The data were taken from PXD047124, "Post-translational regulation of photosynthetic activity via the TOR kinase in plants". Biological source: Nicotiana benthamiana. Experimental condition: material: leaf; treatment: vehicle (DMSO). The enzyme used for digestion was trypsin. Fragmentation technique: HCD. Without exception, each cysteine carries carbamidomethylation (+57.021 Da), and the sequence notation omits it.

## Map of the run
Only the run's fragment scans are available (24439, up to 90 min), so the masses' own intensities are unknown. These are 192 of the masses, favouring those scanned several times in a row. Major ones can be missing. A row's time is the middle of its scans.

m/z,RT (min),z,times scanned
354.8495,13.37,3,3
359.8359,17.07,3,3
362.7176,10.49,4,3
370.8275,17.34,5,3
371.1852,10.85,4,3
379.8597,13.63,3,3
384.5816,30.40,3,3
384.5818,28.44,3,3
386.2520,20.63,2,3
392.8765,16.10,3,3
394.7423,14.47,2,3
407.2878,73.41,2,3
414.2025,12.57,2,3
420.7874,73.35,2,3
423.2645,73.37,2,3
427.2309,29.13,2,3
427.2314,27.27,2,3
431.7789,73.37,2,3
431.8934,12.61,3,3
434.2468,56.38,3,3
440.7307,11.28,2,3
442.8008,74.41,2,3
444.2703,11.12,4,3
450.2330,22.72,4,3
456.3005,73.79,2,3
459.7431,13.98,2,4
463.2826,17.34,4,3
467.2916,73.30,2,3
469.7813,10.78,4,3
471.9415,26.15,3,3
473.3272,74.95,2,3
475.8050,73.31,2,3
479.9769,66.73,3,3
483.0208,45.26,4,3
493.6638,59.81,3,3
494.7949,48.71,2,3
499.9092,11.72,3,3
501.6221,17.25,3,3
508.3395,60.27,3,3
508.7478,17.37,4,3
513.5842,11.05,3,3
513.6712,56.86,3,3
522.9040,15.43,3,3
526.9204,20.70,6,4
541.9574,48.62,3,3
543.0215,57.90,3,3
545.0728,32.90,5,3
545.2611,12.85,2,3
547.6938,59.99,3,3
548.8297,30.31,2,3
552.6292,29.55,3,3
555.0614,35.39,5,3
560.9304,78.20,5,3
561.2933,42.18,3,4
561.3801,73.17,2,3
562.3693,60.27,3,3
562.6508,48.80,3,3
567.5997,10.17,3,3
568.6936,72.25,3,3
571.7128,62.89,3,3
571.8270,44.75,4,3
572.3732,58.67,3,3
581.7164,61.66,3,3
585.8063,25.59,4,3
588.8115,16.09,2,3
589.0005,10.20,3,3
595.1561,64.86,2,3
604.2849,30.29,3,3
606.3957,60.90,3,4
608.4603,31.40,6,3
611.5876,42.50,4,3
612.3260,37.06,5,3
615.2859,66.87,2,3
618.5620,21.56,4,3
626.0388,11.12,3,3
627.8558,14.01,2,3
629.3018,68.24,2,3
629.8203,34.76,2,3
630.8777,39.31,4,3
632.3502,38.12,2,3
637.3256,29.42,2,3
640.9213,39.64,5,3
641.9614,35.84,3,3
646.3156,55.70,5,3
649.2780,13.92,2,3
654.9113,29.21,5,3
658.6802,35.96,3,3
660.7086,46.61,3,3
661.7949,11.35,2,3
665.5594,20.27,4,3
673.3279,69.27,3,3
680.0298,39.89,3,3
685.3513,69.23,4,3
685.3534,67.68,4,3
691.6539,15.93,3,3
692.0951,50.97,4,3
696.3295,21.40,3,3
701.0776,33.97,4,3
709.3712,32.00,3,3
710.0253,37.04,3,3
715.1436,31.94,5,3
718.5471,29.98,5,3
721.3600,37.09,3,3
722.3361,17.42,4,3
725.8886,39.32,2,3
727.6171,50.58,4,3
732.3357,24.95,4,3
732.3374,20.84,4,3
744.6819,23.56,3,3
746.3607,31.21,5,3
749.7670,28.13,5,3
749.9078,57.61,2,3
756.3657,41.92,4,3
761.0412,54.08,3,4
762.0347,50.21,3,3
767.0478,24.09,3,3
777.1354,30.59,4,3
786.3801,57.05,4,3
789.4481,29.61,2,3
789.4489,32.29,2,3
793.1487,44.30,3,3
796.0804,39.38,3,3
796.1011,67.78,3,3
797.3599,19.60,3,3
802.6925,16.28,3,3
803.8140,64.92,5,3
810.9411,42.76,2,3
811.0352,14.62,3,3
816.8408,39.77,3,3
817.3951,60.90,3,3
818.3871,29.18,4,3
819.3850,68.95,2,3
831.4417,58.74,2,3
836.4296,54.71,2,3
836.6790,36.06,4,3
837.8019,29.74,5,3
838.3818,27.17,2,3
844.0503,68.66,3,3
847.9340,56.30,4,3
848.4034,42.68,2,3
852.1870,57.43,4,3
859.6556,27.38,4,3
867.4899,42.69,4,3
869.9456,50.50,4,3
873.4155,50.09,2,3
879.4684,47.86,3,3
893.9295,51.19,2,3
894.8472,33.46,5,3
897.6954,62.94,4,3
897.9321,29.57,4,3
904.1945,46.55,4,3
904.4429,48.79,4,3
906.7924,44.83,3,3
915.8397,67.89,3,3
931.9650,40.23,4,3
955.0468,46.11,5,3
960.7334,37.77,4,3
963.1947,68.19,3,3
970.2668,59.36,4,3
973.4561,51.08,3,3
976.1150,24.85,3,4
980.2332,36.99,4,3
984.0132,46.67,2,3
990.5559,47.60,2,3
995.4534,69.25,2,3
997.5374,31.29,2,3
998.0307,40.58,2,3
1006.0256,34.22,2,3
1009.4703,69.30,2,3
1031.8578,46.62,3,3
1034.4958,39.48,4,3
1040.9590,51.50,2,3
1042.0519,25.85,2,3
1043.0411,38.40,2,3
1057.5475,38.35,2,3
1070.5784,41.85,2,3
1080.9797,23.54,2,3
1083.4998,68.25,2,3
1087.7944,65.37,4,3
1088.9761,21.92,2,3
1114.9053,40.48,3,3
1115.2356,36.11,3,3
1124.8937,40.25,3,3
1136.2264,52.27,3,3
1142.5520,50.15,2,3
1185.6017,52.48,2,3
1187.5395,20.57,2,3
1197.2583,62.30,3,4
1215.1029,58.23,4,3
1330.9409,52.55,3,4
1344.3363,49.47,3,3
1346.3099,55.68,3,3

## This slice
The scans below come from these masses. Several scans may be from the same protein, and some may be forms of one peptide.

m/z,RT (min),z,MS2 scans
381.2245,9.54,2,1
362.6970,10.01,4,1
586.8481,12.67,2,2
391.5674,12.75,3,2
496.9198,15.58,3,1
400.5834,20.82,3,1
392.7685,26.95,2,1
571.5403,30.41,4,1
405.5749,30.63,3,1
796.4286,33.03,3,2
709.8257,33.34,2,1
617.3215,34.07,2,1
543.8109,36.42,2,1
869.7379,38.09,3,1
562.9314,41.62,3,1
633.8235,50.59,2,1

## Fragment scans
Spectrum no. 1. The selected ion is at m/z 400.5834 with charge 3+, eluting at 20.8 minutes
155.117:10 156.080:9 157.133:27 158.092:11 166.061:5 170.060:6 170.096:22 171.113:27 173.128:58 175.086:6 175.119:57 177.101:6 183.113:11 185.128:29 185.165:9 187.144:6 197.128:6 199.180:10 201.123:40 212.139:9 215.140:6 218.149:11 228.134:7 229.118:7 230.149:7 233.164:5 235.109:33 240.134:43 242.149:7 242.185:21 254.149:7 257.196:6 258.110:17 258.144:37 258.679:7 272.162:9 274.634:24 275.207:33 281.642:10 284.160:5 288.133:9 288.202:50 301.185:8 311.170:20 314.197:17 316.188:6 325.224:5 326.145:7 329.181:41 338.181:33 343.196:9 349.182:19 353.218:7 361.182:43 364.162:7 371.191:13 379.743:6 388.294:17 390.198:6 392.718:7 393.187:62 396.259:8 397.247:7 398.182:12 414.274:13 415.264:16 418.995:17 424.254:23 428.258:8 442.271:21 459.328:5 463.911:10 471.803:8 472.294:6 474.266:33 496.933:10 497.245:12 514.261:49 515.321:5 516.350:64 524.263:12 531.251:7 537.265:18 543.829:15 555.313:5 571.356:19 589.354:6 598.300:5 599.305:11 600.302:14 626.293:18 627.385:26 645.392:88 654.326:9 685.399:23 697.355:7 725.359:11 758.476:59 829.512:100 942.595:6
Peaks accounted for: 275.207 = y2, 388.294 = y3, 459.328 = y4, 516.350 = y5, 258.679 = y5^2, 645.392 = y6, 758.476 = y7, 379.743 = y7^2, 829.512 = y8, 415.264 = y8^2, 942.595 = y9, 471.803 = y9^2, 515.321 = y10^2, 543.829 = y11^2, 171.113 = b2, 258.144 = b3, 442.271 = b5, 257.196 = y2-H2O, 627.385 = y6-H2O, 314.197 = y6-H2O^2, 240.134 = b3-H2O, 353.218 = b4-H2O, 424.254 = b5-H2O, 230.149 = a3, 414.274 = a5, 242.149 = internal-GAL, 254.149 = internal-SIA-H2O, 258.110 = internal-EGA, 272.162 = internal-SIA, 329.181 = internal-GSIA, 371.191 = internal-AIEG
Best match: LGSIAIEGALKK [99%]

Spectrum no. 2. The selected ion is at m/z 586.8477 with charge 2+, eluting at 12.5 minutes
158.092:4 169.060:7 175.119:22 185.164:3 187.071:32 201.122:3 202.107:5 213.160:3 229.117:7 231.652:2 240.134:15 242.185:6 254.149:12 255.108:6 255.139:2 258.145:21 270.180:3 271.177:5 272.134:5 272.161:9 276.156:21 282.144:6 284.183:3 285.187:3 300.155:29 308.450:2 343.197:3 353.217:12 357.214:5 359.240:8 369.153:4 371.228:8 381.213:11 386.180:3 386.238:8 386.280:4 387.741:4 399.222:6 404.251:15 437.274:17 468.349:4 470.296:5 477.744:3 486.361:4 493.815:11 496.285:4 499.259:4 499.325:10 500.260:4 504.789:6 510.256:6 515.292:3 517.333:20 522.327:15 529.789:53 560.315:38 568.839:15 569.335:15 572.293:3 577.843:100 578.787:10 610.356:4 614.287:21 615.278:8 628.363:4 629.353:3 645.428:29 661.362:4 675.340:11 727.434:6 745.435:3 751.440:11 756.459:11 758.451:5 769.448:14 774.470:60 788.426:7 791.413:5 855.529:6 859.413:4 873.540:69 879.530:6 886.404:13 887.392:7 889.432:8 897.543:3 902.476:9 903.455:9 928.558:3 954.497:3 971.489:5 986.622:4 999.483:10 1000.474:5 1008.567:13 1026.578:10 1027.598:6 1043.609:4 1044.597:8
Peaks accounted for: 276.156 = y2, 404.251 = y3, 517.333 = y4, 645.428 = y5, 774.470 = y6, 387.741 = y6^2, 873.540 = y7, 437.274 = y7^2, 986.622 = y8, 493.815 = y8^2, 522.327 = y9^2, 187.071 = b2, 300.155 = b3, 399.222 = b4, 769.448 = b7, 897.543 = b8, 1026.578 = b9, 258.145 = y2-H2O, 386.238 = y3-H2O, 499.325 = y4-H2O, 756.459 = y6-H2O, 855.529 = y7-H2O, 169.060 = b2-H2O, 282.144 = b3-H2O, 381.213 = b4-H2O, 510.256 = b5-H2O, 751.440 = b7-H2O, 879.530 = b8-H2O, 1008.567 = b9-H2O, 504.789 = b9-H2O^2, 272.161 = a3, 371.228 = a4, 577.843 = prec-H2O^2, 185.164 = internal-IV-CO, 201.122 = internal-VE-CO, 213.160 = internal-IV, 229.117 = internal-VE, 242.185 = internal-KI, 270.180 = internal-GIV, 357.214 = internal-VEK, 470.296 = internal-IVEK
Best match: EGIVEKIKEK [99%]

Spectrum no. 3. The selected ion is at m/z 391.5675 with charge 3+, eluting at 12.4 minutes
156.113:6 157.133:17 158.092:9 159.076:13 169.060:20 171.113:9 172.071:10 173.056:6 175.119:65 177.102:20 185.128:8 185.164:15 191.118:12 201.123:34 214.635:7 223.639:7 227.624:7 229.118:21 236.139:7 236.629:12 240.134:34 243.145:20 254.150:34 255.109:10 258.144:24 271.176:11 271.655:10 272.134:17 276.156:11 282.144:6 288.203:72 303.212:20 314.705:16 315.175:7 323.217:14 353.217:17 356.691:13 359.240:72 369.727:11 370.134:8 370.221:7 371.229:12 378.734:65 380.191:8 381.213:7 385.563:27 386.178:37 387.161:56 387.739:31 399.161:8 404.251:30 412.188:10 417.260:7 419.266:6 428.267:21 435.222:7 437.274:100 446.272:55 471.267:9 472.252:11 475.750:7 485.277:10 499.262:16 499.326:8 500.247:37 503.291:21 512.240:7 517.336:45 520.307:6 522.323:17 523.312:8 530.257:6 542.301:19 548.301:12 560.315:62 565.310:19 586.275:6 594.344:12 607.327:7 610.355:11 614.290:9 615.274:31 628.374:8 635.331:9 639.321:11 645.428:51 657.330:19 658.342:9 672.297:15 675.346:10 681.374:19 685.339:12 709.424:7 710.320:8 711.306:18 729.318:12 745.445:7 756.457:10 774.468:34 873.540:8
Same neutral mass as scan 2, at another charge and at about the same time. Shared peaks include scan 2's y3, y4, y5, y6, y6^2, y7, y7^2 and y9^2.
Peaks accounted for: 276.156 = y2, 404.251 = y3, 517.336 = y4, 645.428 = y5, 323.217 = y5^2, 774.468 = y6, 387.739 = y6^2, 873.540 = y7, 437.274 = y7^2, 522.323 = y9^2, 258.144 = y2-H2O, 499.326 = y4-H2O, 314.705 = y5-NH3^2, 756.457 = y6-H2O, 378.734 = y6-H2O^2, 428.267 = y7-H2O^2, 169.060 = b2-H2O, 282.144 = b3-H2O, 381.213 = b4-H2O, 159.076 = a2, 385.563 = prec-H2O^3, 353.217 = internal-EKI-H2O, 371.229 = internal-EKI
Best match: EGIVEKIKEK [99%]

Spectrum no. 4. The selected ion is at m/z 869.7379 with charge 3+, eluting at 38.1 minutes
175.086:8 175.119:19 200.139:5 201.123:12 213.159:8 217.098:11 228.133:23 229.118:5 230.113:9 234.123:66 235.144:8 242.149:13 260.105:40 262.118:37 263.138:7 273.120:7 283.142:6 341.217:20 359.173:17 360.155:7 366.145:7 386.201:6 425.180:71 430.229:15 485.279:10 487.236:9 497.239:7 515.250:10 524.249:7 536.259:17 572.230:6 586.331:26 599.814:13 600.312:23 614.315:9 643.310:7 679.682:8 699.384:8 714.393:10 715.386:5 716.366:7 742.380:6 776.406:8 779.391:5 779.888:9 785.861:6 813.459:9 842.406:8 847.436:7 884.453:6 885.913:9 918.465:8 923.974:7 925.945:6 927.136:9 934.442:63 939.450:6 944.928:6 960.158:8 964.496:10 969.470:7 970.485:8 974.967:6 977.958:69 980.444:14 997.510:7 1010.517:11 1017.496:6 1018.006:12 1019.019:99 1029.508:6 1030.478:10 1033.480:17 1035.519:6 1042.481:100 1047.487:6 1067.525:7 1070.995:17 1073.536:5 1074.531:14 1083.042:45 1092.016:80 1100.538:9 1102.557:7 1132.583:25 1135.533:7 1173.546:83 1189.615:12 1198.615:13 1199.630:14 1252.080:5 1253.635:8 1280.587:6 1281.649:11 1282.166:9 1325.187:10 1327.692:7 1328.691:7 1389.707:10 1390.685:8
Peaks accounted for: 175.119 = y1, 785.861 = y13^2, 842.406 = y14^2, 885.913 = y15^2, 934.442 = y16^2, 977.958 = y17^2, 1042.481 = y18^2, 1092.016 = y19^2, 1173.546 = y20^2, 262.118 = b2, 425.180 = b3, 524.249 = b4, 1033.480 = y18-H2O^2, 234.123 = a2, 201.123 = internal-SI, 229.118 = internal-VE, 235.144 = internal-YV-CO, 263.138 = internal-YV
Best match: NFYVESPSIAAMTESEVEEYRR [90%]

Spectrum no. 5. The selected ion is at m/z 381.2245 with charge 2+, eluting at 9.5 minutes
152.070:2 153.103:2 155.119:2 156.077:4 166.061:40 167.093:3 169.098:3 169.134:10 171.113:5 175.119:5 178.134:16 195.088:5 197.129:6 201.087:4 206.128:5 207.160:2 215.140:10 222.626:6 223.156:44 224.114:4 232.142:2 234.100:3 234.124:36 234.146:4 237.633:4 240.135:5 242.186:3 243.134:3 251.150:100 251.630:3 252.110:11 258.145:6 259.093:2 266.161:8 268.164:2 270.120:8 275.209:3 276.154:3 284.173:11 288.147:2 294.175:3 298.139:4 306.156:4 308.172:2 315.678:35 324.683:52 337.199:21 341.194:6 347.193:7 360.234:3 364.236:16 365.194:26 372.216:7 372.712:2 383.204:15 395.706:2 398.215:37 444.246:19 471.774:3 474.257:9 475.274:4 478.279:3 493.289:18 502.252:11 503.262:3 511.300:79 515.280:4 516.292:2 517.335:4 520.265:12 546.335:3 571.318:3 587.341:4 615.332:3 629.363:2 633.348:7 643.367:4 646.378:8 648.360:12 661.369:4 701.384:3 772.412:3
Peaks accounted for: 284.173 = y2, 341.194 = y3, 398.215 = y4, 511.300 = y5, 648.360 = y6, 324.683 = y6^2, 251.150 = b2, 364.236 = b3, 478.279 = b5, 615.332 = b6, 308.172 = b6^2, 266.161 = y2-H2O, 223.156 = a2, 587.341 = a6, 372.216 = prec-H2O^2, 372.712 = prec-NH3^2, 167.093 = internal-GH-CO, 171.113 = internal-IG, 195.088 = internal-GH, 252.110 = internal-GGH, 365.194 = internal-HIGG
Best match: LHIGGHK [99%]

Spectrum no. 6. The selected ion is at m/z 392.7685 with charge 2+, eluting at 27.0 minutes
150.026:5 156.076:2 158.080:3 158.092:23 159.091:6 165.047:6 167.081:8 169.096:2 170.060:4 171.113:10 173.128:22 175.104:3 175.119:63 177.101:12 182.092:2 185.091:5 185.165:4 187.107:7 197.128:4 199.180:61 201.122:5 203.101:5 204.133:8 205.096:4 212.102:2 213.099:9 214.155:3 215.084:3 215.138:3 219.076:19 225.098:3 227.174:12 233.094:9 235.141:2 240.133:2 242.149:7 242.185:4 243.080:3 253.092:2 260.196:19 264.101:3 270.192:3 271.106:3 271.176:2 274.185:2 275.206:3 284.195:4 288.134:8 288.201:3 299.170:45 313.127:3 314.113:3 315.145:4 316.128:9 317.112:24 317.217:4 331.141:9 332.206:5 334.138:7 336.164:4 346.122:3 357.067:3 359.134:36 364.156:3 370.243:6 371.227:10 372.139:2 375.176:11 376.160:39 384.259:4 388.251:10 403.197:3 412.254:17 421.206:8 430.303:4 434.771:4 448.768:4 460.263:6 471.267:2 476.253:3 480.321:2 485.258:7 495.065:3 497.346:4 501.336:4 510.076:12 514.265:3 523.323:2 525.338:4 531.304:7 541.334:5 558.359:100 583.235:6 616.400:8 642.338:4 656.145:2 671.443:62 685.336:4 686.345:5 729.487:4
Peaks accounted for: 260.196 = y2, 388.251 = y3, 501.336 = y4, 558.359 = y5, 671.443 = y6, 227.174 = b2, 284.195 = b3, 525.338 = b5, 242.185 = y2-H2O, 370.243 = y3-H2O, 371.227 = y3-NH3, 541.334 = y5-NH3, 199.180 = a2, 497.346 = a5, 299.170 = internal-GLQ, 412.254 = internal-IGLQ
Best match: LIGLQIK [35%]; ILGLQLK [35%]

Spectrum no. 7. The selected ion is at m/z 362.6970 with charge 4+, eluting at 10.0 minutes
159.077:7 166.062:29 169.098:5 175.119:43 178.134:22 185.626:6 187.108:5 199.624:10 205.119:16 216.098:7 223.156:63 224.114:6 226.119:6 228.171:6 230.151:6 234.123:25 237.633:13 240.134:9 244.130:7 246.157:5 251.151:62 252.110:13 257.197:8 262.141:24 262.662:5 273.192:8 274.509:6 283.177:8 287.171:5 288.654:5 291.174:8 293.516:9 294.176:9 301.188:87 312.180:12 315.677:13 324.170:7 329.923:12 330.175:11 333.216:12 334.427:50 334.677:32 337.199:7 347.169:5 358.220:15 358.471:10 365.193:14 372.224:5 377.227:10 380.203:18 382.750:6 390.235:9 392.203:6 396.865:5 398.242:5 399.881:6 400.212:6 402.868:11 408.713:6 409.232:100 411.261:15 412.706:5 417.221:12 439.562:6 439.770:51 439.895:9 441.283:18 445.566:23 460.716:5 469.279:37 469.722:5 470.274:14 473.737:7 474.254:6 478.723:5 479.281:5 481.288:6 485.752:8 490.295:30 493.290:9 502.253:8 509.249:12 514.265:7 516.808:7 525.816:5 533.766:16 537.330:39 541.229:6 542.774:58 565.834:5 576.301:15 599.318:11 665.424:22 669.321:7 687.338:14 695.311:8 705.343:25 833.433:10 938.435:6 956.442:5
Peaks accounted for: 262.141 = y2, 390.235 = y3, 576.301 = y5, 288.654 = y5^2, 705.343 = y6, 833.433 = y7, 417.221 = y7^2, 485.752 = y8^2, 324.170 = y8^3, 514.265 = y9^2, 542.774 = y10^2, 599.318 = y11^2, 399.881 = y11^3, 445.566 = y12^3, 334.427 = y12^4, 251.151 = b2, 372.224 = b7^2, 244.130 = y2-H2O, 187.108 = y3-NH3^2, 502.253 = y4-NH3, 687.338 = y6-H2O, 408.713 = y7-NH3^2, 533.766 = y10-H2O^2, 223.156 = a2, 252.110 = internal-GGH, 365.193 = internal-HIGG, 380.203 = internal-GGHK, 334.677 = y12^4+i, 400.212 = y11^3+i
Best match: LHIGGHKEGEKDK [99%]

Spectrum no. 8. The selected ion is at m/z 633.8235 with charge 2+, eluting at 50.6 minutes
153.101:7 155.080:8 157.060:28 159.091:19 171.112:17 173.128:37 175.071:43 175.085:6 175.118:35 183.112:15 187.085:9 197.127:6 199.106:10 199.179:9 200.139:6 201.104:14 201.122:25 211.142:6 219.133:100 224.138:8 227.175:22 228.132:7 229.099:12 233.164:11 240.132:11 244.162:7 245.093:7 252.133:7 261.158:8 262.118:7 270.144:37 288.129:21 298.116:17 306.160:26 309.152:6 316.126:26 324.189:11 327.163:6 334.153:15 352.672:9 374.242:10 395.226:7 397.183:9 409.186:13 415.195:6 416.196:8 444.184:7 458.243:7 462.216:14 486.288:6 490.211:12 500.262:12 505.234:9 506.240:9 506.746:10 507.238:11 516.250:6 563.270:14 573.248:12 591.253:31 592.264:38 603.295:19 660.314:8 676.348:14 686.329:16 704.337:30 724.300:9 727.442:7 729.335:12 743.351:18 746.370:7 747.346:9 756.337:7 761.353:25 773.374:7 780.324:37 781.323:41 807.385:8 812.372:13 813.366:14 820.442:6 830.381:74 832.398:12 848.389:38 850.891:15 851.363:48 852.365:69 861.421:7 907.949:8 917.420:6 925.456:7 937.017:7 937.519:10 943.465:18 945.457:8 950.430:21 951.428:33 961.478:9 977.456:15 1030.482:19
Peaks accounted for: 219.133 = y2, 306.160 = y3, 199.106 = b2, 444.184 = b5, 591.253 = b6, 704.337 = b7, 761.353 = b8, 848.389 = b9, 961.478 = b10, 201.122 = y2-H2O, 573.248 = b6-H2O, 686.329 = b7-H2O, 743.351 = b8-H2O, 830.381 = b9-H2O, 943.465 = b10-H2O, 1030.482 = b11-H2O, 171.112 = a2, 262.118 = internal-GGF, 490.211 = internal-PMGGF
Best match: TPMGGFLGSLSSL [99%]

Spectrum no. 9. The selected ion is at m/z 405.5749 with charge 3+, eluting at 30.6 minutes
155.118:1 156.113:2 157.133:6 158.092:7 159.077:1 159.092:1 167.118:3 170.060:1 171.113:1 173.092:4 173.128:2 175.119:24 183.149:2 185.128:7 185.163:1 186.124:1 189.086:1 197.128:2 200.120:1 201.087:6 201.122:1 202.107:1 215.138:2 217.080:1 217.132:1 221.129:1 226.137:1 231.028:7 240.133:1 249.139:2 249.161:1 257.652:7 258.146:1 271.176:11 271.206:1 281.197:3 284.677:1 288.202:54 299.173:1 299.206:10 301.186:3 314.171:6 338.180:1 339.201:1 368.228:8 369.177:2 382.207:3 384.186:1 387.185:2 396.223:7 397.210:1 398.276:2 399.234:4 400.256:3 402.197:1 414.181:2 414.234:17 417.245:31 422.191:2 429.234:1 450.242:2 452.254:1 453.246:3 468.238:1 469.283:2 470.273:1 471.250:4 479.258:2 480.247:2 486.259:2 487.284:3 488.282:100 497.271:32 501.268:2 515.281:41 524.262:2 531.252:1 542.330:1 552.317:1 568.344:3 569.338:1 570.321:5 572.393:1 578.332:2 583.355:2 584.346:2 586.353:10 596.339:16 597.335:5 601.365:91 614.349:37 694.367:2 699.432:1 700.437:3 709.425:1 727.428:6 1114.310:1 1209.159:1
Peaks accounted for: 175.119 = y1, 288.202 = y2, 417.245 = y3, 488.282 = y4, 601.365 = y5, 301.186 = y5^2, 700.437 = y6, 258.146 = b2, 515.281 = b5, 614.349 = b6, 727.428 = b7, 158.092 = y1-NH3, 271.176 = y2-NH3, 399.234 = y3-H2O, 200.120 = y3-H2O^2, 470.273 = y4-H2O, 471.250 = y4-NH3, 583.355 = y5-H2O, 240.133 = b2-H2O, 339.201 = b3-H2O, 497.271 = b5-H2O, 249.139 = b5-H2O^2, 596.339 = b6-H2O, 709.425 = b7-H2O, 487.284 = a5, 586.353 = a6, 157.133 = internal-LA-CO, 159.077 = internal-SA, 171.113 = internal-AV, 173.092 = internal-AE-CO, 185.128 = internal-LA, 201.087 = internal-AE, 314.171 = internal-LAE, 387.185 = internal-EVSA
Best match: KEVSAVLAEIR [40%]; KEVSAVLEAIR [35%]

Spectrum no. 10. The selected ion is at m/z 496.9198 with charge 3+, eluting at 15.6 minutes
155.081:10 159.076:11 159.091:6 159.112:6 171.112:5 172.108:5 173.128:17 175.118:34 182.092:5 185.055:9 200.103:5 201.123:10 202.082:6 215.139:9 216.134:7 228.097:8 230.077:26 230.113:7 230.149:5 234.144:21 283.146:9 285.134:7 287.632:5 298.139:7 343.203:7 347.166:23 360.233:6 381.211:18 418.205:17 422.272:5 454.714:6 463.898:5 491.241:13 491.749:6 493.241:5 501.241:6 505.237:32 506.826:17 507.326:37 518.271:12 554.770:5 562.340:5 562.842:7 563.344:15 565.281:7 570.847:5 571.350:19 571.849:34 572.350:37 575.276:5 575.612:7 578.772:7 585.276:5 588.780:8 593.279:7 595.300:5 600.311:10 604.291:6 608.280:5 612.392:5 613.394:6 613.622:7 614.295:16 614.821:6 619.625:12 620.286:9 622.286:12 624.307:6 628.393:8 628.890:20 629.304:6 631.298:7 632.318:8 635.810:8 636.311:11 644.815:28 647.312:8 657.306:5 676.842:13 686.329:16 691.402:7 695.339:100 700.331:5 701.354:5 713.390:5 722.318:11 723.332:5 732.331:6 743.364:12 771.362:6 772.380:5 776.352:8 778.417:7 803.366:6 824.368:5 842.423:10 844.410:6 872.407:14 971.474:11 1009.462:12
Peaks accounted for: 234.144 = y2, 381.211 = y3, 518.271 = y4, 647.312 = y5, 776.352 = y6, 644.815 = y10^2, 695.339 = y11^2, 463.898 = y11^3, 201.123 = b2, 600.311 = b5, 713.390 = b6, 971.474 = b8, 554.770 = b9^2, 216.134 = y2-H2O, 501.241 = y4-NH3, 629.304 = y5-H2O, 872.407 = y7-NH3, 635.810 = y10-H2O^2, 686.329 = y11-H2O^2, 173.128 = a2, 491.241 = prec-NH3^3, 636.311 = y10-H2O^2+i
Best match: VTQRDLEEHFSK [99%]

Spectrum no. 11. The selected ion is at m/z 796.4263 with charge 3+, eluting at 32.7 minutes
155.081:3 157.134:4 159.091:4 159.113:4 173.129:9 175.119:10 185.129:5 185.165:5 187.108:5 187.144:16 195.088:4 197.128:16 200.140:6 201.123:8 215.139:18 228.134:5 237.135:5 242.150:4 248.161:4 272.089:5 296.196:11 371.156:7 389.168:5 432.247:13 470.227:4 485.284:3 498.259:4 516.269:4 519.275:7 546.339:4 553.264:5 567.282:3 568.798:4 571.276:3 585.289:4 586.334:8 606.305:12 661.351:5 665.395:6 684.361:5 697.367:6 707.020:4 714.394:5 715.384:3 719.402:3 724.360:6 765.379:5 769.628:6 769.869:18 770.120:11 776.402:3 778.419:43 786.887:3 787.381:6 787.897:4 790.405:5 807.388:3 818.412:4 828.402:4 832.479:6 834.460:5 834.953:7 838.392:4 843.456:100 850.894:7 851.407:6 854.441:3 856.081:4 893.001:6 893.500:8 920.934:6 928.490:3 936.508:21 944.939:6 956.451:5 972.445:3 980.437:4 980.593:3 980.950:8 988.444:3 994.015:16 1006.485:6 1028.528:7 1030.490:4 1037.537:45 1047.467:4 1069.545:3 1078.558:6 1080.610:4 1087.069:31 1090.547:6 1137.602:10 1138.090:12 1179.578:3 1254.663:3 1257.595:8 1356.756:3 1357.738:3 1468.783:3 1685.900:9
Peaks accounted for: none made
Best match: unidentified

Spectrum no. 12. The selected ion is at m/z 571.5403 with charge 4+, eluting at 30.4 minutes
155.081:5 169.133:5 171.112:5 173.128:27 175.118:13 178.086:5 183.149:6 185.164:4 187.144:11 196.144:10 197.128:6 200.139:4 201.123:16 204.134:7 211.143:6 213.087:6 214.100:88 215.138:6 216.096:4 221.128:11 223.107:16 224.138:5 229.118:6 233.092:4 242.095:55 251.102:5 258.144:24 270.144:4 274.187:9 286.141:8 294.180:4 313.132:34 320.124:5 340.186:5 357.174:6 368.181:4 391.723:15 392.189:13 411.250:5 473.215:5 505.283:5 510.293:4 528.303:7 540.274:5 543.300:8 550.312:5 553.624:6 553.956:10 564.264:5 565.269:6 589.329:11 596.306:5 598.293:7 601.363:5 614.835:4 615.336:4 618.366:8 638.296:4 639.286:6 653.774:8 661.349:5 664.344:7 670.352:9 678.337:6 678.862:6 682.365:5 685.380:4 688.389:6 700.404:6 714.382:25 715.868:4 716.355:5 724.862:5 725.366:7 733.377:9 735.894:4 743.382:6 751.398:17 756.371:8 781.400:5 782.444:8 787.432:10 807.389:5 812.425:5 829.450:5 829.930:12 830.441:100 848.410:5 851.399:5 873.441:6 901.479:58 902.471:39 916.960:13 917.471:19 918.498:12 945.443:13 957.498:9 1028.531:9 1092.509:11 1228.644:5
Peaks accounted for: 596.306 = y6, 945.443 = y9, 473.215 = y9^2, 1092.509 = y10, 724.862 = y13^2, 781.400 = y14^2, 829.930 = y15^2, 553.624 = y15^3, 873.441 = y16^2, 916.960 = y17^2, 678.337 = y19^3, 251.102 = b2, 200.139 = y2-H2O, 201.123 = y2-NH3, 715.868 = y13-H2O^2, 716.355 = y13-NH3^2, 233.092 = b2-H2O, 320.124 = b3-H2O, 661.349 = b12-NH3^2, 223.107 = a2, 553.956 = y15^3+i, 725.366 = y13^2+i
Best match: YSSISSPLEVKFPDHSFGSAK [90%]

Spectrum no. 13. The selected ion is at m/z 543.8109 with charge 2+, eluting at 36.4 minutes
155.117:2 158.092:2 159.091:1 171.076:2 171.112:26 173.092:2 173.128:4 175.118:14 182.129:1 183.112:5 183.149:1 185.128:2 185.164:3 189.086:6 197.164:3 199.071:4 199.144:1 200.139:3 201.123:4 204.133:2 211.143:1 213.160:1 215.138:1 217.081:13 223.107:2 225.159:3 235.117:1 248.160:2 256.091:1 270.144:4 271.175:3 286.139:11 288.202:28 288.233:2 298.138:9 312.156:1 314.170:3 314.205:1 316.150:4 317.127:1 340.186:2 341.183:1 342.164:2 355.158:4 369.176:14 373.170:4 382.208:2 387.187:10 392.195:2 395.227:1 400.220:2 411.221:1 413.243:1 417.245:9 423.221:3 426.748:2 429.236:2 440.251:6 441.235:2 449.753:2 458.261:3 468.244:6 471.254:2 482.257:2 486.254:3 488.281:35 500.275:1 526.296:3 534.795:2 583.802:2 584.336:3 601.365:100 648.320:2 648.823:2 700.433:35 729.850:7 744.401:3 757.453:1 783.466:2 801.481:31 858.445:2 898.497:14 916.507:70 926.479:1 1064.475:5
Peaks accounted for: 175.118 = y1, 288.202 = y2, 488.281 = y4, 601.365 = y5, 700.433 = y6, 316.150 = b3, 387.187 = b4, 486.254 = b5, 158.092 = y1-NH3, 271.175 = y2-NH3, 471.254 = y4-NH3, 584.336 = y5-NH3, 298.138 = b3-H2O, 369.176 = b4-H2O, 468.244 = b5-H2O, 201.123 = a2, 458.261 = a5, 171.112 = internal-AV, 185.128 = internal-AI, 185.164 = internal-VL-CO, 213.160 = internal-VL, 314.170 = internal-LEA
Best match: EVSAVLEAIR [90%]; ESVAVLEAIR [5%]

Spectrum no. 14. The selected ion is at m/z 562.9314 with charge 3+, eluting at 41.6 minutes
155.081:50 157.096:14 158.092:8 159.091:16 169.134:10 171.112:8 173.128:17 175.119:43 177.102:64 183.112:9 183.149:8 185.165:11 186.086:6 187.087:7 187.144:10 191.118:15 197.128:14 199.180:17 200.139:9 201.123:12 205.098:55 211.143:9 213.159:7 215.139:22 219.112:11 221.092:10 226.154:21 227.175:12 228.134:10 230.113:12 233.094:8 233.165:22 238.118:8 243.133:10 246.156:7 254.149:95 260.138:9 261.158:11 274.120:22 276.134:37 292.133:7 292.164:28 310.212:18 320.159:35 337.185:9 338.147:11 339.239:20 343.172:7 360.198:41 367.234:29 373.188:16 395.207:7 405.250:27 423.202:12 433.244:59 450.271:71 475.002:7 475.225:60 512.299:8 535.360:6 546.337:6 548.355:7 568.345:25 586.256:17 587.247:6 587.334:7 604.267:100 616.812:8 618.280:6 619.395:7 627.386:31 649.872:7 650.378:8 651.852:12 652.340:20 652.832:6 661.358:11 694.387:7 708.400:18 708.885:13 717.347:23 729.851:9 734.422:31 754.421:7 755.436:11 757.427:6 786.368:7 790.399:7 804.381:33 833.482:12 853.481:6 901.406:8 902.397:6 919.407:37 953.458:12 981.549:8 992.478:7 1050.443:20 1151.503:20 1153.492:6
Peaks accounted for: 175.119 = y1, 360.198 = y3, 475.225 = y4, 238.118 = y4^2, 604.267 = y5, 717.347 = y6, 804.381 = y7, 919.407 = y8, 1050.443 = y9, 1151.503 = y10, 205.098 = b2, 276.134 = b3, 423.202 = b4, 158.092 = y1-NH3, 343.172 = y3-NH3, 586.256 = y5-H2O, 587.247 = y5-NH3, 786.368 = y7-H2O, 901.406 = y8-H2O, 902.397 = y8-NH3, 187.087 = b2-H2O, 177.102 = a2, 395.207 = a4, 433.244 = internal-AFIT
Best match: GFAFITMDSLEDANR [99%]

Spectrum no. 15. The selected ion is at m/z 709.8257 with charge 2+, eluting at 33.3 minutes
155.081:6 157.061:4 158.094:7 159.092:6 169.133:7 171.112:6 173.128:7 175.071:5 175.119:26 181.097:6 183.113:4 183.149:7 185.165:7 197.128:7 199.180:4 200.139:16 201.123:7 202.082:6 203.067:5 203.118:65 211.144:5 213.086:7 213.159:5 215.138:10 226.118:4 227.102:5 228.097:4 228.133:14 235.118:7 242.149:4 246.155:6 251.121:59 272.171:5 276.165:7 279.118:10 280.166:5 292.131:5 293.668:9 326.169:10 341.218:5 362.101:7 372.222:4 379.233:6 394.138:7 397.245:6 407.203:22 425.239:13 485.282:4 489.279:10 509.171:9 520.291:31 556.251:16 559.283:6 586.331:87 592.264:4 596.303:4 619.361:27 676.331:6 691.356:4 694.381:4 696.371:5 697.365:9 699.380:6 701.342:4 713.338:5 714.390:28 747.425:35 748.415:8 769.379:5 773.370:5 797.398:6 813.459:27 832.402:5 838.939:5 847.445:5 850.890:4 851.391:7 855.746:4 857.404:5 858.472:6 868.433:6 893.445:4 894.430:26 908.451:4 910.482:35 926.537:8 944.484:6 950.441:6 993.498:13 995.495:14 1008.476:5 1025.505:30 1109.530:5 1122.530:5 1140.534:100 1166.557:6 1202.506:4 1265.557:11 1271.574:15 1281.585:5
Peaks accounted for: 175.119 = y1, 276.165 = y2, 407.203 = y3, 520.291 = y4, 619.361 = y5, 747.425 = y6, 910.482 = y7, 1025.505 = y8, 1140.534 = y9, 1271.574 = y10, 279.118 = b2, 394.138 = b3, 509.171 = b4, 158.094 = y1-NH3, 893.445 = y7-NH3, 1008.476 = y8-NH3, 1122.530 = y9-H2O, 251.121 = a2, 341.218 = internal-QVI, 362.101 = internal-MDD
Best match: FMDDYQVIMTR [99%]

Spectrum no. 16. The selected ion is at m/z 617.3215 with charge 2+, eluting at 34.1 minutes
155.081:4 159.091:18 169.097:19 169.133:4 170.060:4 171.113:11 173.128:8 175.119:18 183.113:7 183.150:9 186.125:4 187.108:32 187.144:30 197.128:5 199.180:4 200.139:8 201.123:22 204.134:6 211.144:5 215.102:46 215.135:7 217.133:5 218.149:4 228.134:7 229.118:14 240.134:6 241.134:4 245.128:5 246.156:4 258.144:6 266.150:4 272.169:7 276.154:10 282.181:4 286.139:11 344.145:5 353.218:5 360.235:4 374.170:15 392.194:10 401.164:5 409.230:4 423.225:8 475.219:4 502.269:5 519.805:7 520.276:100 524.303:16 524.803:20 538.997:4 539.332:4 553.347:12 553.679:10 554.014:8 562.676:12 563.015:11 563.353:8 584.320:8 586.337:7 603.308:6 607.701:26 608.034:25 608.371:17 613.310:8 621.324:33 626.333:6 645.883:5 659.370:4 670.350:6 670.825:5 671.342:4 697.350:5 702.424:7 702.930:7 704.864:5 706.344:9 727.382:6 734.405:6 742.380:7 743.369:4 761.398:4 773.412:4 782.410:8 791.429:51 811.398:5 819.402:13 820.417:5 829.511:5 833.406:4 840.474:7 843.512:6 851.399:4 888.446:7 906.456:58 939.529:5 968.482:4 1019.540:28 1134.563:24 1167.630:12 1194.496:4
Peaks accounted for: 276.154 = y2, 423.225 = y3, 520.276 = y4, 621.324 = y5, 734.405 = y6, 791.429 = y7, 906.456 = y8, 1019.540 = y9, 1134.563 = y10, 215.102 = b2, 258.144 = y2-H2O, 502.269 = y4-H2O, 603.308 = y5-H2O, 773.412 = y7-H2O, 888.446 = y8-H2O, 187.108 = a2, 286.139 = internal-LDG, 344.145 = internal-DLD, 374.170 = internal-PFE, 401.164 = internal-DLDG, 475.219 = internal-TPFE
Best match: VDLDGLTPFEK [99%]

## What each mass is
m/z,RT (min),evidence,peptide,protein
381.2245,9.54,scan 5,LHIGGHK,DNA topoisomerase 1 (A0A1U7XX14)
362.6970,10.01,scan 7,LHIGGHKEGEKDK,DNA topoisomerase 1 (A0A1U7XX14)
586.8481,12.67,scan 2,EGIVEKIKEK,DNA topoisomerase 1 (A0A1U7XX14)
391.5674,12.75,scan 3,EGIVEKIKEK,DNA topoisomerase 1 (A0A1U7XX14)
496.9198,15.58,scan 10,VTQRDLEEHFSK,a variant or close relative of Transformer-SR ribonucleoprotein (P93396)
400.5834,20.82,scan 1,LGSIAIEGALKK,AACT1
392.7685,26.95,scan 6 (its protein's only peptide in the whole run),LIGLQIK (only a guess),"ABC-type xenobiotic transporter (A0A1U7VAE9), if the peptide is right (rests on one peptide)"
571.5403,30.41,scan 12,YSSISSPLEVKFPDHSFGSAK,KH domain-containing protein At4g18375-like (A0A1U7XXF7)
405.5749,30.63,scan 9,KEVSAVLAEIR (only a guess),-
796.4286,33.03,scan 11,unassigned,-
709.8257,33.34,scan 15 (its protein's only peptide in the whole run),FMDDYQVIMTR,Selenoprotein O (A0A1U7YIG4) (rests on one peptide)
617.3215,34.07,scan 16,VDLDGLTPFEK,RNA helicase (A0A1S4BXI4)
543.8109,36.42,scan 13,EVSAVLEAIR,Uncharacterized protein LOC104239475 (A0A1U7XND2)
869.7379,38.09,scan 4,NFYVESPSIAAMTESEVEEYRR,RNA helicase (A0A1S4BXI4)
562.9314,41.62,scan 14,GFAFITMDSLEDANR,Transformer-SR ribonucleoprotein (P93396)
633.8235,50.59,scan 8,TPMGGFLGSLSSL,AACT1

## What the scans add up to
- Scans 1 and 8: 2 peptides of Acetyl-CoA acetyltransferase, cytosolic 1 (AACT1, Q5XMB8, Nicotiana tabacum). These scans cover residues 22-34 and 39-50 of its 404 residues.
- Scans 2, 3, 5 and 7: 3 peptides of DNA topoisomerase 1 (LOC104238721, A0A1U7XX14, Nicotiana sylvestris). These scans cover residues 12-24 and 50-59 of its 103 residues.
- Scans 4 and 16: 2 peptides of RNA helicase (LOC107812893, A0A1S4BXI4, Nicotiana tabacum). These scans cover residues 48-80 of its 501 residues.
- Scans 10 and 14: 2 peptides of Transformer-SR ribonucleoprotein (P93396, Nicotiana tabacum) or of its close relatives.